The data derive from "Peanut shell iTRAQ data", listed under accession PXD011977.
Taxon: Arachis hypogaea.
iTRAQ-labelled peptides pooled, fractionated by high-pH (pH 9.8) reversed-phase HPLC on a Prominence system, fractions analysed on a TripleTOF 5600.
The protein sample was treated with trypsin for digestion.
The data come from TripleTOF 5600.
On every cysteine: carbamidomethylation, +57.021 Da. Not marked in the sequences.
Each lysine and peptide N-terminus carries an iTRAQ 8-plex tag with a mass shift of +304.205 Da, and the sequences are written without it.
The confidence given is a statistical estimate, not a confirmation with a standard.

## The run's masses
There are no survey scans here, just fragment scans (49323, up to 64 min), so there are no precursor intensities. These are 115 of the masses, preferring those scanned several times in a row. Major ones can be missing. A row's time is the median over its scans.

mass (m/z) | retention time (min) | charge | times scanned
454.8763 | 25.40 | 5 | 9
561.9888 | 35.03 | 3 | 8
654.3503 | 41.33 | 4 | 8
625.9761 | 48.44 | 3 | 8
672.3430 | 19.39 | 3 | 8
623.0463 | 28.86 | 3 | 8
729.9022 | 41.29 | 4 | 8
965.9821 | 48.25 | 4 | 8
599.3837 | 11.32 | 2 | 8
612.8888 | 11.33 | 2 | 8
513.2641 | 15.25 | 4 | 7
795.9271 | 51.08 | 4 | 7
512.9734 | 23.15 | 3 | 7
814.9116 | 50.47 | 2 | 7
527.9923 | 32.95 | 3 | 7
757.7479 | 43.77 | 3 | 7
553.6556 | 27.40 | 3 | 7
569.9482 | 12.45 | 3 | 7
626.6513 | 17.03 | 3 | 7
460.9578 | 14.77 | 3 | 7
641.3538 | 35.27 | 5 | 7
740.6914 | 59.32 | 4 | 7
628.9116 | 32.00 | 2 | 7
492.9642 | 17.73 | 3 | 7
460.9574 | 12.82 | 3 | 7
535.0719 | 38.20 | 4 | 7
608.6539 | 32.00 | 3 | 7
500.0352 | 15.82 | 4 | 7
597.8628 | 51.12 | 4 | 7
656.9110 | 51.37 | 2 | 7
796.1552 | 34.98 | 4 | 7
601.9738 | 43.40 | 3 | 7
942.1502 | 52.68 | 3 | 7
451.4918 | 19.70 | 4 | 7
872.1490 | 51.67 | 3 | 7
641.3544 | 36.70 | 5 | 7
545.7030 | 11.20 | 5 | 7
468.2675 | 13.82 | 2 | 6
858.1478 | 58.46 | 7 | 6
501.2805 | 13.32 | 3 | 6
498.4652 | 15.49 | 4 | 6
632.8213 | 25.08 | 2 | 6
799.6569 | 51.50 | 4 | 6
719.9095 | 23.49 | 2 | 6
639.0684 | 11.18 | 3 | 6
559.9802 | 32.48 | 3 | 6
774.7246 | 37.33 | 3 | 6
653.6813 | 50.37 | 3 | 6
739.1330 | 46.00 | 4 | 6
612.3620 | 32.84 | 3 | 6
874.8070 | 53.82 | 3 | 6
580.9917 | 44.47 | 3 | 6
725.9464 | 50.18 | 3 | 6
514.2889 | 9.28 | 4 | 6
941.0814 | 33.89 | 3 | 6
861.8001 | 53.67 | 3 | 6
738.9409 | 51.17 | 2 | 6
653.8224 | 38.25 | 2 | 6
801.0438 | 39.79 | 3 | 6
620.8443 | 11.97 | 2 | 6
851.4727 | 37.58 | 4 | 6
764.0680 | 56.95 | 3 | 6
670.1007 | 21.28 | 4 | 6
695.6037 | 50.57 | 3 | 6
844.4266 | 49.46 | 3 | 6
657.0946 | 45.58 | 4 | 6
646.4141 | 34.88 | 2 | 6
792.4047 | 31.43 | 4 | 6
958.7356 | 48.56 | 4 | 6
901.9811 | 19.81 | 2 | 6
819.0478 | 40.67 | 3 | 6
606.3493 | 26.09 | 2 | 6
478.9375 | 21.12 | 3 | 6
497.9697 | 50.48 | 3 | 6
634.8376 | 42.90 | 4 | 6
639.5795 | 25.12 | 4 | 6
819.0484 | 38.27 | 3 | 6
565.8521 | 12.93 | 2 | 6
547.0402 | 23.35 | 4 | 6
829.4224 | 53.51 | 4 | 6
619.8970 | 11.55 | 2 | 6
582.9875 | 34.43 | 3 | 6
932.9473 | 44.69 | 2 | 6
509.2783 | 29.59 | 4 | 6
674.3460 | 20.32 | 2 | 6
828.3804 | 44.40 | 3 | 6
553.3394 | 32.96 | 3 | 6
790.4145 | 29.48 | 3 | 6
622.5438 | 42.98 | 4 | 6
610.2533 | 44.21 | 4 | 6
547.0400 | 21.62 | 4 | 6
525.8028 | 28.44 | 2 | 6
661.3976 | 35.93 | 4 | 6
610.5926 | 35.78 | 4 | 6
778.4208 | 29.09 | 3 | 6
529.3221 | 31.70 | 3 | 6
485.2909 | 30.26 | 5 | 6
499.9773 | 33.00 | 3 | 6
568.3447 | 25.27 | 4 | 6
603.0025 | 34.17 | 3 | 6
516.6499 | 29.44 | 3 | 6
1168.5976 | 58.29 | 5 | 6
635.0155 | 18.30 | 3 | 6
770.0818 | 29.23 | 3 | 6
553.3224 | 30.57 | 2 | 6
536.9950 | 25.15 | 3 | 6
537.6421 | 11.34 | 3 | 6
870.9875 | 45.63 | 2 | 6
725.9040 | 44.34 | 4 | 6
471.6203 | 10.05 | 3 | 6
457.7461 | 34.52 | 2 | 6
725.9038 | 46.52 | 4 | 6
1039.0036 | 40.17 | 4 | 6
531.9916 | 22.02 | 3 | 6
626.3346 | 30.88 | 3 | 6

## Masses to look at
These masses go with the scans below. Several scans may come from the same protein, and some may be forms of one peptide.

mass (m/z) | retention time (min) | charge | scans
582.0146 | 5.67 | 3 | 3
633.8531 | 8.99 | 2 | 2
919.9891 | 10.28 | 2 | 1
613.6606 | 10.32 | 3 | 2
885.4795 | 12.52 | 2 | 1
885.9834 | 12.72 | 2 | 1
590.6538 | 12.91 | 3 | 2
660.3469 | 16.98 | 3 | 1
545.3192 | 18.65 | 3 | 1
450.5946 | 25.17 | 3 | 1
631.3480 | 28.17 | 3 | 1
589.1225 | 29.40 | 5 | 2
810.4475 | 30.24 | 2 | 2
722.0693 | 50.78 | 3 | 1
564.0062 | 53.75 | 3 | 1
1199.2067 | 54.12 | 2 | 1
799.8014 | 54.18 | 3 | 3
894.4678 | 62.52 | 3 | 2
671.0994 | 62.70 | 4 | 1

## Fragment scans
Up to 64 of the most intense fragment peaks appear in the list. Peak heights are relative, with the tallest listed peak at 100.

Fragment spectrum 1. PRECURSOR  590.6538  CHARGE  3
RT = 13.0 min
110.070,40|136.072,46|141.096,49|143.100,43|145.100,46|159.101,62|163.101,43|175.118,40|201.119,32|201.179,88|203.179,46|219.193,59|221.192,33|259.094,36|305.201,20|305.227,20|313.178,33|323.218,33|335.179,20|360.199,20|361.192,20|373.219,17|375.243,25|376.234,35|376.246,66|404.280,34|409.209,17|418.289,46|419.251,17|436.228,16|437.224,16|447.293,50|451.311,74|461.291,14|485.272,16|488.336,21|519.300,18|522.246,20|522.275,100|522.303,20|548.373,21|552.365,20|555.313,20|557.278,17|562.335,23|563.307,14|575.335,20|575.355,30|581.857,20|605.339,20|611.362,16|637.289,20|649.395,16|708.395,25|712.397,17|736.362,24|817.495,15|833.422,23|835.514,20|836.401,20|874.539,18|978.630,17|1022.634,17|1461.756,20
Candidate peptides: {"AAQPPAPPVDPYSR": "99%"}
Explained peaks:
  175.118 y1
  376.246 b1
  447.293 b2
  522.275 y4
  575.355 b3
  637.289 y5
  736.362 y6
  833.422 y7

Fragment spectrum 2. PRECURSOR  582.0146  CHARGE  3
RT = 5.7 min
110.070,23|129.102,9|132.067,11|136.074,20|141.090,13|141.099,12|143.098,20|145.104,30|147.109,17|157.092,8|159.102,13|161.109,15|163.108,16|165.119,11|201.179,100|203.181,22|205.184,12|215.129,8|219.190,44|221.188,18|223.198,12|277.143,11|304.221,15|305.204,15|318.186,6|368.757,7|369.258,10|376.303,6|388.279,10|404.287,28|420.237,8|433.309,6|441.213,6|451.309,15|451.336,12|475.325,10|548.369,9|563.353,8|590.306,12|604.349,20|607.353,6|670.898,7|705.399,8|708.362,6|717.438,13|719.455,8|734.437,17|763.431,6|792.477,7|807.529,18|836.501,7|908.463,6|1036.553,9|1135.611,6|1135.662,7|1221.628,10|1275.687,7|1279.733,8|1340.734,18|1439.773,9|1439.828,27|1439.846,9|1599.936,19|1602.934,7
Candidate peptides: {"VAEIHRPGEK": "99%"}
Explained peaks:
  110.070 imm(H)
  404.287 b1
  433.309 y1-H2O
  475.325 b2
  604.349 b3
  717.438 b4
  734.437 y4
  836.501 b5-H2O
  1275.687 b9-H2O
  1340.734 y9

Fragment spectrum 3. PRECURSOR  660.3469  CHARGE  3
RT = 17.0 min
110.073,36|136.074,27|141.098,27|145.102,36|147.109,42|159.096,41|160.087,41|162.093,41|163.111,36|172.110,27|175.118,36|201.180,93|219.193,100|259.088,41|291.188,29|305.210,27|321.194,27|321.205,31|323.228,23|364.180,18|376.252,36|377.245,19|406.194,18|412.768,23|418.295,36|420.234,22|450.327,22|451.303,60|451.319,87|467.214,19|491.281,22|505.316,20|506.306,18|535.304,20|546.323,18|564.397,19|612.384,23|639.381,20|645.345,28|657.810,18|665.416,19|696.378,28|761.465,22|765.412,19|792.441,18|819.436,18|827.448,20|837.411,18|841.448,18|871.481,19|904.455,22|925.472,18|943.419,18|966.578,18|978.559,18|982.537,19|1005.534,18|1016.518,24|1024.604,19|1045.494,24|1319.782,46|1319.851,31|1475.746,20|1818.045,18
Candidate peptides: no confident match

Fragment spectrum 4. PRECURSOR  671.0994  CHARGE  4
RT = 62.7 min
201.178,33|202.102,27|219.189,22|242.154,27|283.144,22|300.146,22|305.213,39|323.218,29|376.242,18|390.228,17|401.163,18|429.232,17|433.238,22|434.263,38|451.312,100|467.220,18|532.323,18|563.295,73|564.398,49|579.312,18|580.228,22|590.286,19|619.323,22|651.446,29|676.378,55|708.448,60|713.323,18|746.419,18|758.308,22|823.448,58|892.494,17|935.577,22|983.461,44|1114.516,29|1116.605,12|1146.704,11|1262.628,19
Candidate peptides: {"EEIFCMFEGALDNLGSLK": "99%"}
Explained peaks:
  305.213 tag ion
  451.312 y1
  563.295 b2
  564.398 y2
  676.378 b3
  708.448 y4
  823.448 b4
  935.577 y6
  983.461 b5
  1114.516 b6

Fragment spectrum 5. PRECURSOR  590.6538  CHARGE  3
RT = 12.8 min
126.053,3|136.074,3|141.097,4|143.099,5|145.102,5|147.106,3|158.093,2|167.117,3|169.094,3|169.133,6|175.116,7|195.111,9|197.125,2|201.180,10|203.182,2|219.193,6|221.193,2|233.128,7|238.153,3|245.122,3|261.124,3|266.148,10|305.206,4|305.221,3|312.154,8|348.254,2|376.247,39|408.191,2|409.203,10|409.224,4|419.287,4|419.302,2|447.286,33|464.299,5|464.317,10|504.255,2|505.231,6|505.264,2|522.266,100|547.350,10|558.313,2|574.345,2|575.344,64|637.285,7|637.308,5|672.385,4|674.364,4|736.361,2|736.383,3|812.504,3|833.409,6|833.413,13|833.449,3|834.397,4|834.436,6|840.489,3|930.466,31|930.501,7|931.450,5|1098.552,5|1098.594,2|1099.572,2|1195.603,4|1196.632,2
Same precursor as scan 1 and at about the same time. Recurring here: scan 1's b1, b2, b3, y1, y4, y5, y6 and y7.
Candidate peptides: {"AAQPPAPPVDPYSR": "99%"}
Explained peaks:
  136.074 imm(Y)
  158.093 y1-NH3
  167.117 internal-PP-CO
  175.116 y1
  195.111 internal-PP
  233.128 internal-PY-CO
  245.122 y2-NH3
  261.124 internal-PY
  266.148 internal-PPA
  312.154 internal-PVD
  348.254 a1
  376.247 b1
  408.191 y3-NH3
  419.287 a2
  447.286 b2
  504.255 y4-H2O
  505.231 y4-NH3
  522.266 y4
  547.350 a3
  558.313 b3-NH3
  575.344 b3
  637.285 y5
  736.361 y6
  833.413 y7
  840.489 b6
  930.466 y8
  1098.552 y10
  1195.603 y11

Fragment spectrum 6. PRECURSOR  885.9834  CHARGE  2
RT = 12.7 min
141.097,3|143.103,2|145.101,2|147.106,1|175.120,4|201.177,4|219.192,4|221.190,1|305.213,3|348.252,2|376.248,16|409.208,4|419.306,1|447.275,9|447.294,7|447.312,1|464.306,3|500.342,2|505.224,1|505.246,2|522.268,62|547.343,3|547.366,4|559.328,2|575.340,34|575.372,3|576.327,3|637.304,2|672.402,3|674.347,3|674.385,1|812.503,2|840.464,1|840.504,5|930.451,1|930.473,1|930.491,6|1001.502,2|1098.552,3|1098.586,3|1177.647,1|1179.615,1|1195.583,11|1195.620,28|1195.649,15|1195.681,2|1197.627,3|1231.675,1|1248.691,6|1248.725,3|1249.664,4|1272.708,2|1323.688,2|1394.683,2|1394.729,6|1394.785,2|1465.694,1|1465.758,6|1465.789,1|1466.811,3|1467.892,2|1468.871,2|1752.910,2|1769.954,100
Candidate peptides: {"AAQPPAPPVDPYSR with an M+1 precursor": "99%"}
Explained peaks:
  175.120 y1
  305.213 tag ion
  348.252 a1
  376.248 b1
  409.208 internal-PPVD
  447.294 b2
  505.246 y4-NH3
  522.268 y4
  547.343 a3
  559.328 internal-PPAPPV
  575.340 b3
  637.304 y5
  672.402 b4
  812.503 a6
  840.504 b6
  930.473 y8
  1001.502 y9
  1098.552 y10
  1195.620 y11
  1231.675 b10-NH3
  1248.691 b10
  1323.688 y12
  1394.729 y13
  1769.954 parent

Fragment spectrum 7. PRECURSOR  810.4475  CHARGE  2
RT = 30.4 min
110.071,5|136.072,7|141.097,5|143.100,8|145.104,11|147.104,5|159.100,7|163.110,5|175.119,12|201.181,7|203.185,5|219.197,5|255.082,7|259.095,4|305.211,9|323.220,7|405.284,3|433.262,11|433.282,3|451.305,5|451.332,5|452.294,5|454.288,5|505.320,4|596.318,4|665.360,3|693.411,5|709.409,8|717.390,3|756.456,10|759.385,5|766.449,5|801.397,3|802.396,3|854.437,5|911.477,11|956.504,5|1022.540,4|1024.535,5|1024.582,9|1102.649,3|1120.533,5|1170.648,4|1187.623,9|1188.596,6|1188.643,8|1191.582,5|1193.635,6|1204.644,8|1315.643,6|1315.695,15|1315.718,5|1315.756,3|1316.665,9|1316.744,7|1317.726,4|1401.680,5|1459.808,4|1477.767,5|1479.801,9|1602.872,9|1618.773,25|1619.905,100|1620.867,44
Candidate peptides: {"QYLGQQFYLR": "90%"}
Explained peaks:
  175.119 y1
  305.211 tag ion
  405.284 a1
  709.409 b3
  766.449 b4
  854.437 y6
  911.477 y7
  1022.540 b6
  1187.623 y9
  1315.643 b8-NH3

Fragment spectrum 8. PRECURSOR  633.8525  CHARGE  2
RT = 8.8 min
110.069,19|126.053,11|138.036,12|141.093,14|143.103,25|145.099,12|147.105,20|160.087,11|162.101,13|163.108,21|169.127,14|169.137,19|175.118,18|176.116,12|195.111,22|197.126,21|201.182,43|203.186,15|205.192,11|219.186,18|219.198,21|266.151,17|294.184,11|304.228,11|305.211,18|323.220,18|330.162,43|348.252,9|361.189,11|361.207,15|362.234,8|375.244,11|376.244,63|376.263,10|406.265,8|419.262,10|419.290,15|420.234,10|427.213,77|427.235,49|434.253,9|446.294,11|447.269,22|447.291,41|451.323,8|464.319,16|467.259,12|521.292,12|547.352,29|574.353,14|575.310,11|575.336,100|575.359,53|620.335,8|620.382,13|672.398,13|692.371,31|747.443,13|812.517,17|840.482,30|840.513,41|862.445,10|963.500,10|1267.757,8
Against scan 5, this peptide measures about 503.25 Da lighter. The peaks in common include that scan's b1, b2, b3 and b6. Moved by the same mass: scan 5's y7 to 330.162 (y3 here), y8 to 427.213 (y4 here).
Candidate peptides: {"AAQPPAPPVD": "98%"}
Explained peaks:
  305.211 tag ion
  330.162 y3
  348.252 a1
  376.244 b1
  419.290 a2
  427.213 y4
  447.291 b2
  547.352 a3
  575.336 b3
  672.398 b4
  692.371 y7
  840.482 b6

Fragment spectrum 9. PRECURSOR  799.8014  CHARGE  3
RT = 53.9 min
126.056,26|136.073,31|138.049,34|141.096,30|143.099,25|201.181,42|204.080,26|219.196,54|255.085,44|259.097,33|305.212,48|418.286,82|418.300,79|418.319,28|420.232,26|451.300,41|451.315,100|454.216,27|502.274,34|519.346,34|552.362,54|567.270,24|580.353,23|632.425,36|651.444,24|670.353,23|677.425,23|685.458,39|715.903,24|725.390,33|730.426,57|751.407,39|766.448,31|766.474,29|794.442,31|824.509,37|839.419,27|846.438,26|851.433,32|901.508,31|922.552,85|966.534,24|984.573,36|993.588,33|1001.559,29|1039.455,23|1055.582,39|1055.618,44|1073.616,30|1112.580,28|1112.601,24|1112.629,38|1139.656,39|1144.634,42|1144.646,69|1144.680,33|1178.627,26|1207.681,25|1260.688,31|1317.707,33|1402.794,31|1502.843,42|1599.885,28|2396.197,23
Candidate peptides: {"LPGISETAAIFAGVDVTK": "99%"}
Explained peaks:
  305.212 tag ion
  418.300 b1
  451.315 y1
  552.362 y2
  651.444 y3
  685.458 b4
  766.474 y4
  922.552 y6
  984.573 b7-H2O
  993.588 y7
  1055.618 b8-H2O
  1073.616 b8
  1144.646 b9

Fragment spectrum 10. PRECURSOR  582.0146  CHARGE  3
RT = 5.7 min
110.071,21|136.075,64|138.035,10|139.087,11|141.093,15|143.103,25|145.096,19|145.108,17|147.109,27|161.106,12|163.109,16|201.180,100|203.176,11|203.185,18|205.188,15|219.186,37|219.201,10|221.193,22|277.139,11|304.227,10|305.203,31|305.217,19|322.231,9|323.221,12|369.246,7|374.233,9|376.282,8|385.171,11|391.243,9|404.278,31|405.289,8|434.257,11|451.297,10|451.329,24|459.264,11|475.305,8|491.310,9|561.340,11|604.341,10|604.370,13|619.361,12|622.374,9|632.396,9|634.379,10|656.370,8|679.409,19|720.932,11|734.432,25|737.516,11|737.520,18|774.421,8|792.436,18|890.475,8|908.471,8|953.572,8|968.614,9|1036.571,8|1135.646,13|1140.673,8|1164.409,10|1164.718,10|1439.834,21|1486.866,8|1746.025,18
Candidate peptides: {"VAEIHRPGEK": "90%"}
Explained peaks:
  110.071 imm(H)
  376.282 a1
  404.278 b1
  604.370 b3
  619.361 y3-H2O
  734.432 y4
  1140.673 y7

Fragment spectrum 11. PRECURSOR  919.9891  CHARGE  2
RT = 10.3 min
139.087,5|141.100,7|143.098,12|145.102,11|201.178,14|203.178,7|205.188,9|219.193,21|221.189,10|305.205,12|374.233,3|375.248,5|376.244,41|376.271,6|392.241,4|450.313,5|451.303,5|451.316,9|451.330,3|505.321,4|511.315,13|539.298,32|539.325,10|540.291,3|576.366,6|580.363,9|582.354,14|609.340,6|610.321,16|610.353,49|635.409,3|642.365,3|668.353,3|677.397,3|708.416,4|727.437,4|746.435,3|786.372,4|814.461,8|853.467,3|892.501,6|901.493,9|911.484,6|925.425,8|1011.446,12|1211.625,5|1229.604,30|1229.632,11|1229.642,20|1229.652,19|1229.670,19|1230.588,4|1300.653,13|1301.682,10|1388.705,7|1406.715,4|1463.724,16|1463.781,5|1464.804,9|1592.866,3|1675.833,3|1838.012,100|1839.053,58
Candidate peptides: {"AYAPSSGSSFEK": "99%"}
Explained peaks:
  376.244 b1
  451.316 y1
  511.315 a2
  580.363 y2
  582.354 a3
  610.353 b3
  727.437 y3
  814.461 y4
  901.493 y5
  911.484 parent-NH3^2+
  1211.625 y9-H2O
  1229.632 y9
  1300.653 y10
  1463.724 y11

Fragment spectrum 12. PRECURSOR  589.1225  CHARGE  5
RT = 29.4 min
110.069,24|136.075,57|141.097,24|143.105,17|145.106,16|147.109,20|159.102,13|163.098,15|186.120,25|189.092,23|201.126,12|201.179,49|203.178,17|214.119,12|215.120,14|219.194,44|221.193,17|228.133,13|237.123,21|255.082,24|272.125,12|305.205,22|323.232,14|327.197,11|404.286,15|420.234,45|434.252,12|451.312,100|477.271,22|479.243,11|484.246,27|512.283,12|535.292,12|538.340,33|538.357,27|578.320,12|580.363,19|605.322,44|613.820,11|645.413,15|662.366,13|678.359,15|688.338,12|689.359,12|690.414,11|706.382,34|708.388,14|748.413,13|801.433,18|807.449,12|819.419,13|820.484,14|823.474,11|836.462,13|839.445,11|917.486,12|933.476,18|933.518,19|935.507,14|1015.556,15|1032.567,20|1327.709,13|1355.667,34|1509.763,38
Candidate peptides: {"VVADAGHSANEPGIAAELVAANEK": "90%"}
Explained peaks:
  110.069 imm(H)
  272.125 internal-AAE
  404.286 b1
  451.312 y1
  512.283 b8-H2O^2+
  580.363 y2
  605.322 b10-NH3^2+
  613.820 b10^2+
  678.359 b11^2+
  748.413 y4-NH3
  836.462 y5
  1355.667 b11
  1509.763 b13

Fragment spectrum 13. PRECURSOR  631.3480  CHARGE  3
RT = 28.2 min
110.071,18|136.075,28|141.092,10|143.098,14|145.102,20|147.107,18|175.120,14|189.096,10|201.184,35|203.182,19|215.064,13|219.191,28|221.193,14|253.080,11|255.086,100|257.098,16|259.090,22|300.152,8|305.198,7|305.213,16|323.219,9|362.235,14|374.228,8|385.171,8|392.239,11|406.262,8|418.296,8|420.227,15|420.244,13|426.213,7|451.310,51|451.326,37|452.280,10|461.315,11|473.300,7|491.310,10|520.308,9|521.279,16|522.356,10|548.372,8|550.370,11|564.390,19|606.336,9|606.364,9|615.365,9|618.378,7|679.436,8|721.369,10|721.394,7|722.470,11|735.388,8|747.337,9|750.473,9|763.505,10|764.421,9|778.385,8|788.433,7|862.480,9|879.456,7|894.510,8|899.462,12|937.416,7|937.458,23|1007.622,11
Candidate peptides: not identified

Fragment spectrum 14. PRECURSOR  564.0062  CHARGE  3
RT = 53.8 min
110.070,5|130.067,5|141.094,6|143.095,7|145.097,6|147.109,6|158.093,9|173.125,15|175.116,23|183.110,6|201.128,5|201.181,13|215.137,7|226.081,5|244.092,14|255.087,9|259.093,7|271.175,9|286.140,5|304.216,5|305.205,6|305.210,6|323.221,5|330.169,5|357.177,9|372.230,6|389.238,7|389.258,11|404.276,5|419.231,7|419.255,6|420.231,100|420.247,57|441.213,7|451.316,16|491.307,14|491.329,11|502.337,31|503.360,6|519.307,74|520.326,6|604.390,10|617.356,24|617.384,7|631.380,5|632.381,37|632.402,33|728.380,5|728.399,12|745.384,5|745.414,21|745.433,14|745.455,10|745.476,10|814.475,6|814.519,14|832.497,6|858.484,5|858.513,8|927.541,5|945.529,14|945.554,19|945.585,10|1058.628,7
Candidate peptides: {"DVLLSLQDLTLR": "99%"}
Explained peaks:
  158.093 y1-NH3
  175.116 y1
  215.137 internal-LT
  244.092 internal-QD
  271.175 y2-NH3
  305.210 tag ion
  357.177 internal-LQD
  372.230 y3-NH3
  389.258 y3
  420.247 b1
  491.307 a2
  502.337 y4
  519.307 b2
  604.390 a3
  617.356 y5
  632.402 b3
  728.399 y6-NH3
  745.414 y6
  745.476 b4
  832.497 b5
  858.513 y7
  927.541 y8-H2O
  945.529 y8
  945.585 b6
  1058.628 y9

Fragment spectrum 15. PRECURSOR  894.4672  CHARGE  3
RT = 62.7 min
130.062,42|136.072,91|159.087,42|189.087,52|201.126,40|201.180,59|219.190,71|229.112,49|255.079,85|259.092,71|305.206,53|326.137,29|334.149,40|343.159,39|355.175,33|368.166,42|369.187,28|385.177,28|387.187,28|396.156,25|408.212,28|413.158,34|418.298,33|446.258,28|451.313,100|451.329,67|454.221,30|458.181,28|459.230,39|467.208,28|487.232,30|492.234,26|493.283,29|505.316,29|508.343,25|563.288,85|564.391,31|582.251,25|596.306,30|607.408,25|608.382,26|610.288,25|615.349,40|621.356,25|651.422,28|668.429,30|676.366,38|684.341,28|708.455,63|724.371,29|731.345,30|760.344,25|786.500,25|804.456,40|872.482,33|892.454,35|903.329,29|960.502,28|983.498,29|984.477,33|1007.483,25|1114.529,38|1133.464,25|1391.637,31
The same neutral mass as scan 4, in a different charge state and at about the same time. The peaks in common include that scan's b2, b3, b6, y1, y2 and y4.
Candidate peptides: {"EEIFCMFEGALDNLGSLK": "90%"}
Explained peaks:
  451.313 y1
  563.288 b2
  564.391 y2
  651.422 y3
  676.366 b3
  708.455 y4
  983.498 b5
  1114.529 b6

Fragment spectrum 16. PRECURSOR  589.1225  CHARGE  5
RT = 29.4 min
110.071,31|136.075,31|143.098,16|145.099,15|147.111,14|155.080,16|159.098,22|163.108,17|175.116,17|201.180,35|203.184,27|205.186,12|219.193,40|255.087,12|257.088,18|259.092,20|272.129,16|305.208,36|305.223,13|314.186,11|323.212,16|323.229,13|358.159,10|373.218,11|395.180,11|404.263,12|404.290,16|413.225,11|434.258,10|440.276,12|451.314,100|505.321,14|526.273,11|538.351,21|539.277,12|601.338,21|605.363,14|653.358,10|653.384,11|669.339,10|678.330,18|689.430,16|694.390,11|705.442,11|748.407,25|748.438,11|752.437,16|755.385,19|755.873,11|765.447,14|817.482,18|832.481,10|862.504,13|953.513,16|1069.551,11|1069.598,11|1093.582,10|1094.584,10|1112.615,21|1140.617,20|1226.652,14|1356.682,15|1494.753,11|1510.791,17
Candidate peptides: {"VVADAGHSANEPGIAAELVAANEK": "90%"}
Explained peaks:
  110.071 imm(H)
  404.290 b1
  451.314 y1
  669.339 b11-H2O^2+
  689.430 b4
  694.390 y3
  748.407 y4-NH3
  755.385 b13^2+
  765.447 y4
  817.482 b6
  1094.584 b9-H2O
  1112.615 b9
  1226.652 b10

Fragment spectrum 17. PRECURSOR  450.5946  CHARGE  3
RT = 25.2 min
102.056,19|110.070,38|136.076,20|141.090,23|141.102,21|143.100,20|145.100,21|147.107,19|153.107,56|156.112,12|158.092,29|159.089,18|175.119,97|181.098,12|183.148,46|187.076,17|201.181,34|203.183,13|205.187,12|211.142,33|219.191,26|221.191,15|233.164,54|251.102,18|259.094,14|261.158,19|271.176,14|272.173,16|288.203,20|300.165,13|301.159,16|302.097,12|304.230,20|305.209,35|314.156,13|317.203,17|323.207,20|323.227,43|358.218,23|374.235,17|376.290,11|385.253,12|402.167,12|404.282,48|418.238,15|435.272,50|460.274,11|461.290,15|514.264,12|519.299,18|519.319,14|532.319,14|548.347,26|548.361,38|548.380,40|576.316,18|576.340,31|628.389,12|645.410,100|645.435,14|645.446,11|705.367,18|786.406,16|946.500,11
Candidate peptides: {"VN(+0.98)GEPIFIR": "99%"}
Explained peaks:
  102.056 imm(E)
  158.092 y1-NH3
  175.119 y1
  271.176 y2-NH3
  288.203 y2
  302.097 internal-N(+0.98)GE
  323.207 y5^2+
  376.290 a1
  404.282 b1
  435.272 y3
  548.361 y4
  628.389 y5-NH3
  645.410 y5
  705.367 b4
  946.500 y8

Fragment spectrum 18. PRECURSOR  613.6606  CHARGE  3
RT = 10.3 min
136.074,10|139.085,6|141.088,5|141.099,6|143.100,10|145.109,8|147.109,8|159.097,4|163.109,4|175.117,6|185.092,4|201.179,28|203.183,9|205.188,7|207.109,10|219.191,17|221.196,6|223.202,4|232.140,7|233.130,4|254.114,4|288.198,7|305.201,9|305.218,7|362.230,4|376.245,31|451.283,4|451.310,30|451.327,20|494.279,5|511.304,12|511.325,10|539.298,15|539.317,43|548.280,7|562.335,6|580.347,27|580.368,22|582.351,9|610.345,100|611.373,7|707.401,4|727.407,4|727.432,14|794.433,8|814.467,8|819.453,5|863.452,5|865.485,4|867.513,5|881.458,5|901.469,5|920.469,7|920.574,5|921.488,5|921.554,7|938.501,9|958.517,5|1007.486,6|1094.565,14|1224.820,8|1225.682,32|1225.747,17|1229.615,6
The same neutral mass as scan 11, at another charge and at about the same time. Shared peaks include scan 11's b1, b3, y1, y2, y3, y4 and y9.
Candidate peptides: {"AYAPSSGSSFEK": "99%"}
Explained peaks:
  136.074 imm(Y)
  185.092 internal-PS
  376.245 b1
  451.310 y1
  511.325 a2
  539.317 b2
  580.368 y2
  582.351 a3
  610.345 b3
  707.401 b4
  727.432 y3
  794.433 b5
  814.467 y4
  863.452 b6-H2O
  881.458 b6
  920.469 b7-H2O
  938.501 b7
  958.517 y6
  1229.615 y9

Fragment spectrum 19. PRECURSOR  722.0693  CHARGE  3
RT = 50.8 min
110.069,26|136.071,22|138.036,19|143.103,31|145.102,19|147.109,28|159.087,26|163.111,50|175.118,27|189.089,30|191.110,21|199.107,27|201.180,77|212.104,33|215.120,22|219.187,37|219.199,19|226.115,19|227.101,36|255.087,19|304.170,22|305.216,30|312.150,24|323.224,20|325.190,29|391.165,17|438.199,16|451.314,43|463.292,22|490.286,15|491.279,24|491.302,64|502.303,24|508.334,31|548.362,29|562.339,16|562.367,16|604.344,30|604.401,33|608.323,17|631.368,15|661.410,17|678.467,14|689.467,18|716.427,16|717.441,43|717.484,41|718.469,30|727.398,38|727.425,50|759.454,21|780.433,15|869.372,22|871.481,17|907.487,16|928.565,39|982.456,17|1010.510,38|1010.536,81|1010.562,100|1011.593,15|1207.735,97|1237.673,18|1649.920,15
Candidate peptides: not identified

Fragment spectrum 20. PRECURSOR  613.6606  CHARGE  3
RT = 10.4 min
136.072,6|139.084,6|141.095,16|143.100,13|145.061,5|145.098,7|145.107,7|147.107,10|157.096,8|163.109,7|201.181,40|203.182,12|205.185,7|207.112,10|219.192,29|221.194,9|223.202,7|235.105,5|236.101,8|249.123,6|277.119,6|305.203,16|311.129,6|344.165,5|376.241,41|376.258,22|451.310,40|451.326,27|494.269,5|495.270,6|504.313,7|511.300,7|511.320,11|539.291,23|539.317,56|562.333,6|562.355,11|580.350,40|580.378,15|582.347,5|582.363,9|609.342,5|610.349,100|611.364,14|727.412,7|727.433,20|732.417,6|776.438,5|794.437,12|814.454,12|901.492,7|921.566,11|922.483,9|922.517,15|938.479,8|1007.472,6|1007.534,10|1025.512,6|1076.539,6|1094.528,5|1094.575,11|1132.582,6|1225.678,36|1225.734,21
The same precursor as scan 18 and at about the same time. The peaks in common include scan 18's b2, b3, b5, y1, y3 and y4.
Candidate peptides: {"AYAPSSGSSFEK": "99%"}
Explained peaks:
  451.310 y1
  511.320 a2
  539.317 b2
  562.355 y2-H2O
  580.350 y2
  582.363 a3
  610.349 b3
  727.433 y3
  776.438 b5-H2O
  794.437 b5
  814.454 y4
  901.492 y5
  938.479 b7
  1025.512 b8
  1094.528 b9-H2O
  1132.582 y8

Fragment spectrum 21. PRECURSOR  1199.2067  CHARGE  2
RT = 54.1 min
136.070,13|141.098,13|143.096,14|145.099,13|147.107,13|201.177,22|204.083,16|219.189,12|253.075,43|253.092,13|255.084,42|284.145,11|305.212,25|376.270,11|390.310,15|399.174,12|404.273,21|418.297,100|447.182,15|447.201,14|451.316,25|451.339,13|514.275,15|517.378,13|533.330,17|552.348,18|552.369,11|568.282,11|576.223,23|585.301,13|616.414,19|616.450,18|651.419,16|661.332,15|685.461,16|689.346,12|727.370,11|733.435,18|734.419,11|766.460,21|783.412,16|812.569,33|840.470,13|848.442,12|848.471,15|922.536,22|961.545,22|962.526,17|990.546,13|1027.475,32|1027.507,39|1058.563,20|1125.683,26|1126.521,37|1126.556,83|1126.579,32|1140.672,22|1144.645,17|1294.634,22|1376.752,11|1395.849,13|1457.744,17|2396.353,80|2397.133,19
Same neutral mass as scan 9, in a different charge state and at about the same time. Shared peaks include that scan's b1, b4, b9, y1, y2, y4 and y6.
Candidate peptides: {"LPGISETAAIFAGVDVTK": "90%"}
Explained peaks:
  305.212 tag ion
  418.297 b1
  451.316 y1
  552.369 y2
  685.461 b4
  766.460 y4
  848.471 y14-NH3^2+
  922.536 y6
  990.546 y17^2+
  1140.672 y8
  1144.645 b9

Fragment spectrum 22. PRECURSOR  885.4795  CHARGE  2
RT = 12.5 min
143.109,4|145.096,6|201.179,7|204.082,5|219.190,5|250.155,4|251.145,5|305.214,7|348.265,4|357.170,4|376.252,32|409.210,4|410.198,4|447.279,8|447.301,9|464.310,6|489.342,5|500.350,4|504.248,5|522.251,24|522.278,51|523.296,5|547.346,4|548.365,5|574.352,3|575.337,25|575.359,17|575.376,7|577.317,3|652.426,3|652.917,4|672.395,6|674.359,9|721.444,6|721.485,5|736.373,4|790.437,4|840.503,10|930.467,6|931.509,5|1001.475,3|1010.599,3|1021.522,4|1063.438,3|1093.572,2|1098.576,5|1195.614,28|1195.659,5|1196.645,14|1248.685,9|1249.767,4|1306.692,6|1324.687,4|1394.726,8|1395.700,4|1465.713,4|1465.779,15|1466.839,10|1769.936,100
Same neutral mass as scan 5, in a different charge state and at about the same time. Recurring here: that scan's b1, b2, b3, b6, y6, y8, y10 and y11.
Candidate peptides: {"AAQPPAPPVDPYSR": "99%"}
Explained peaks:
  305.214 tag ion
  376.252 b1
  409.210 internal-PPVD
  447.279 b2
  504.248 y4-H2O
  547.346 a3
  575.337 b3
  672.395 b4
  736.373 y6
  840.503 b6
  930.467 y8
  1098.576 y10
  1195.614 y11
  1248.685 b10
  1394.726 y13

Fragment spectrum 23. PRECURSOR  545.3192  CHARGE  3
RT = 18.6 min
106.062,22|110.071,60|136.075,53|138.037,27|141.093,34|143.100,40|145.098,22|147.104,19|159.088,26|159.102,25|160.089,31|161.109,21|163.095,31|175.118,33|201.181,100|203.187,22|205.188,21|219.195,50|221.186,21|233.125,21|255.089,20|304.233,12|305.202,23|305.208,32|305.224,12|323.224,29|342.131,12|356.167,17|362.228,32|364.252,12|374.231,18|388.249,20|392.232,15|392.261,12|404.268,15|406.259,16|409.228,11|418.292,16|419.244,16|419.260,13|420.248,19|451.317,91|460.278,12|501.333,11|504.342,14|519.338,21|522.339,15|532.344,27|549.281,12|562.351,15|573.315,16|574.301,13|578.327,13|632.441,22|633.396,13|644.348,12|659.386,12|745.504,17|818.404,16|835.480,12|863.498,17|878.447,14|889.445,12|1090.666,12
Candidate peptides: {"TIILASSAGQVNR": "90%"}
Explained peaks:
  175.118 y1
  406.259 b1
  501.333 b2-H2O
  519.338 b2
  573.315 y5
  644.348 y6
  745.504 b4
  818.404 y8
  889.445 y9

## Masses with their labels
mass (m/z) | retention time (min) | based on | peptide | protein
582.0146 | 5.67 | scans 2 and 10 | VAEIHRPGEK | Succinate dehydrogenase [ubiquinone] flavoprotein subunit, mitochondrial (A0A444WS36)
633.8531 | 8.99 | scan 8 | AAQPPAPPVD | Dolichyl-diphosphooligosaccharide--protein glycosyltransferase subunit 2 (A0A445EFV7)
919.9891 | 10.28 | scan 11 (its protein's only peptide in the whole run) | AYAPSSGSSFEK | Apyrase (A0A444YRM2) (rests on one peptide)
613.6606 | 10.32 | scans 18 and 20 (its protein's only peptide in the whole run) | AYAPSSGSSFEK | Apyrase (A0A444YRM2) (rests on one peptide)
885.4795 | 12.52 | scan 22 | AAQPPAPPVDPYSR | Dolichyl-diphosphooligosaccharide--protein glycosyltransferase subunit 2 (A0A445EFV7)
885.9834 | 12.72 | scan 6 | AAQPPAPPVDPYSR with an M+1 precursor | Dolichyl-diphosphooligosaccharide--protein glycosyltransferase subunit 2 (A0A445EFV7)
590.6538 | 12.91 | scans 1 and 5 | AAQPPAPPVDPYSR | Dolichyl-diphosphooligosaccharide--protein glycosyltransferase subunit 2 (A0A445EFV7)
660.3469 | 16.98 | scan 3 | no label | -
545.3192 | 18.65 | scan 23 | TIILASSAGQVNR | L-ascorbate oxidase (A0A445BRK8)
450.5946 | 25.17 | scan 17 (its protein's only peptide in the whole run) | VN(+0.98)GEPIFIR | Mannosylglycoprotein endo-beta-mannosidase (A0A445BKP9) (rests on one peptide)
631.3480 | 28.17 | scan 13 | no label | -
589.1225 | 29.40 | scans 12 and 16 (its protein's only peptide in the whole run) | VVADAGHSANEPGIAAELVAANEK | Proline iminopeptidase (A0A444WXU4) (rests on one peptide)
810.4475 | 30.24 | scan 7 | QYLGQQFYLR | L-ascorbate oxidase (A0A445BRK8)
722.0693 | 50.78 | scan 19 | no label | -
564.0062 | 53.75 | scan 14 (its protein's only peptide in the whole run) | DVLLSLQDLTLR | NAD(P)H dehydrogenase (quinone) (A0A444XA92) (rests on one peptide)
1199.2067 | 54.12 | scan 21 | LPGISETAAIFAGVDVTK | Succinate dehydrogenase [ubiquinone] flavoprotein subunit, mitochondrial (A0A444WS36)
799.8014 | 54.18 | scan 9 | LPGISETAAIFAGVDVTK | Succinate dehydrogenase [ubiquinone] flavoprotein subunit, mitochondrial (A0A444WS36)
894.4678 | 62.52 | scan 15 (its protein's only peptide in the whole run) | EEIFCMFEGALDNLGSLK | DUF3700 domain-containing protein (A0A445DK59) (rests on one peptide)
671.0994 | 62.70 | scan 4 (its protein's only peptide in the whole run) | EEIFCMFEGALDNLGSLK | DUF3700 domain-containing protein (A0A445DK59) (rests on one peptide)

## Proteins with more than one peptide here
- Scans 1, 5, 6, 8 and 22: 2 peptides of Dolichyl-diphosphooligosaccharide--protein glycosyltransferase subunit 2 (Ahy_A02g009127, A0A445EFV7). These scans cover residues 604-617 of its 736 residues.
- Scans 2, 9, 10 and 21: 2 peptides of Succinate dehydrogenase [ubiquinone] flavoprotein subunit, mitochondrial (Ahy_Scaffold1g106774, A0A444WS36). These scans cover residues 369-386 and 461-470 of its 634 residues.
- Scans 7 and 23: 2 peptides of L-ascorbate oxidase (Ahy_A08g037718, A0A445BRK8). These scans cover residues 380-392 and 531-540 of its 572 residues.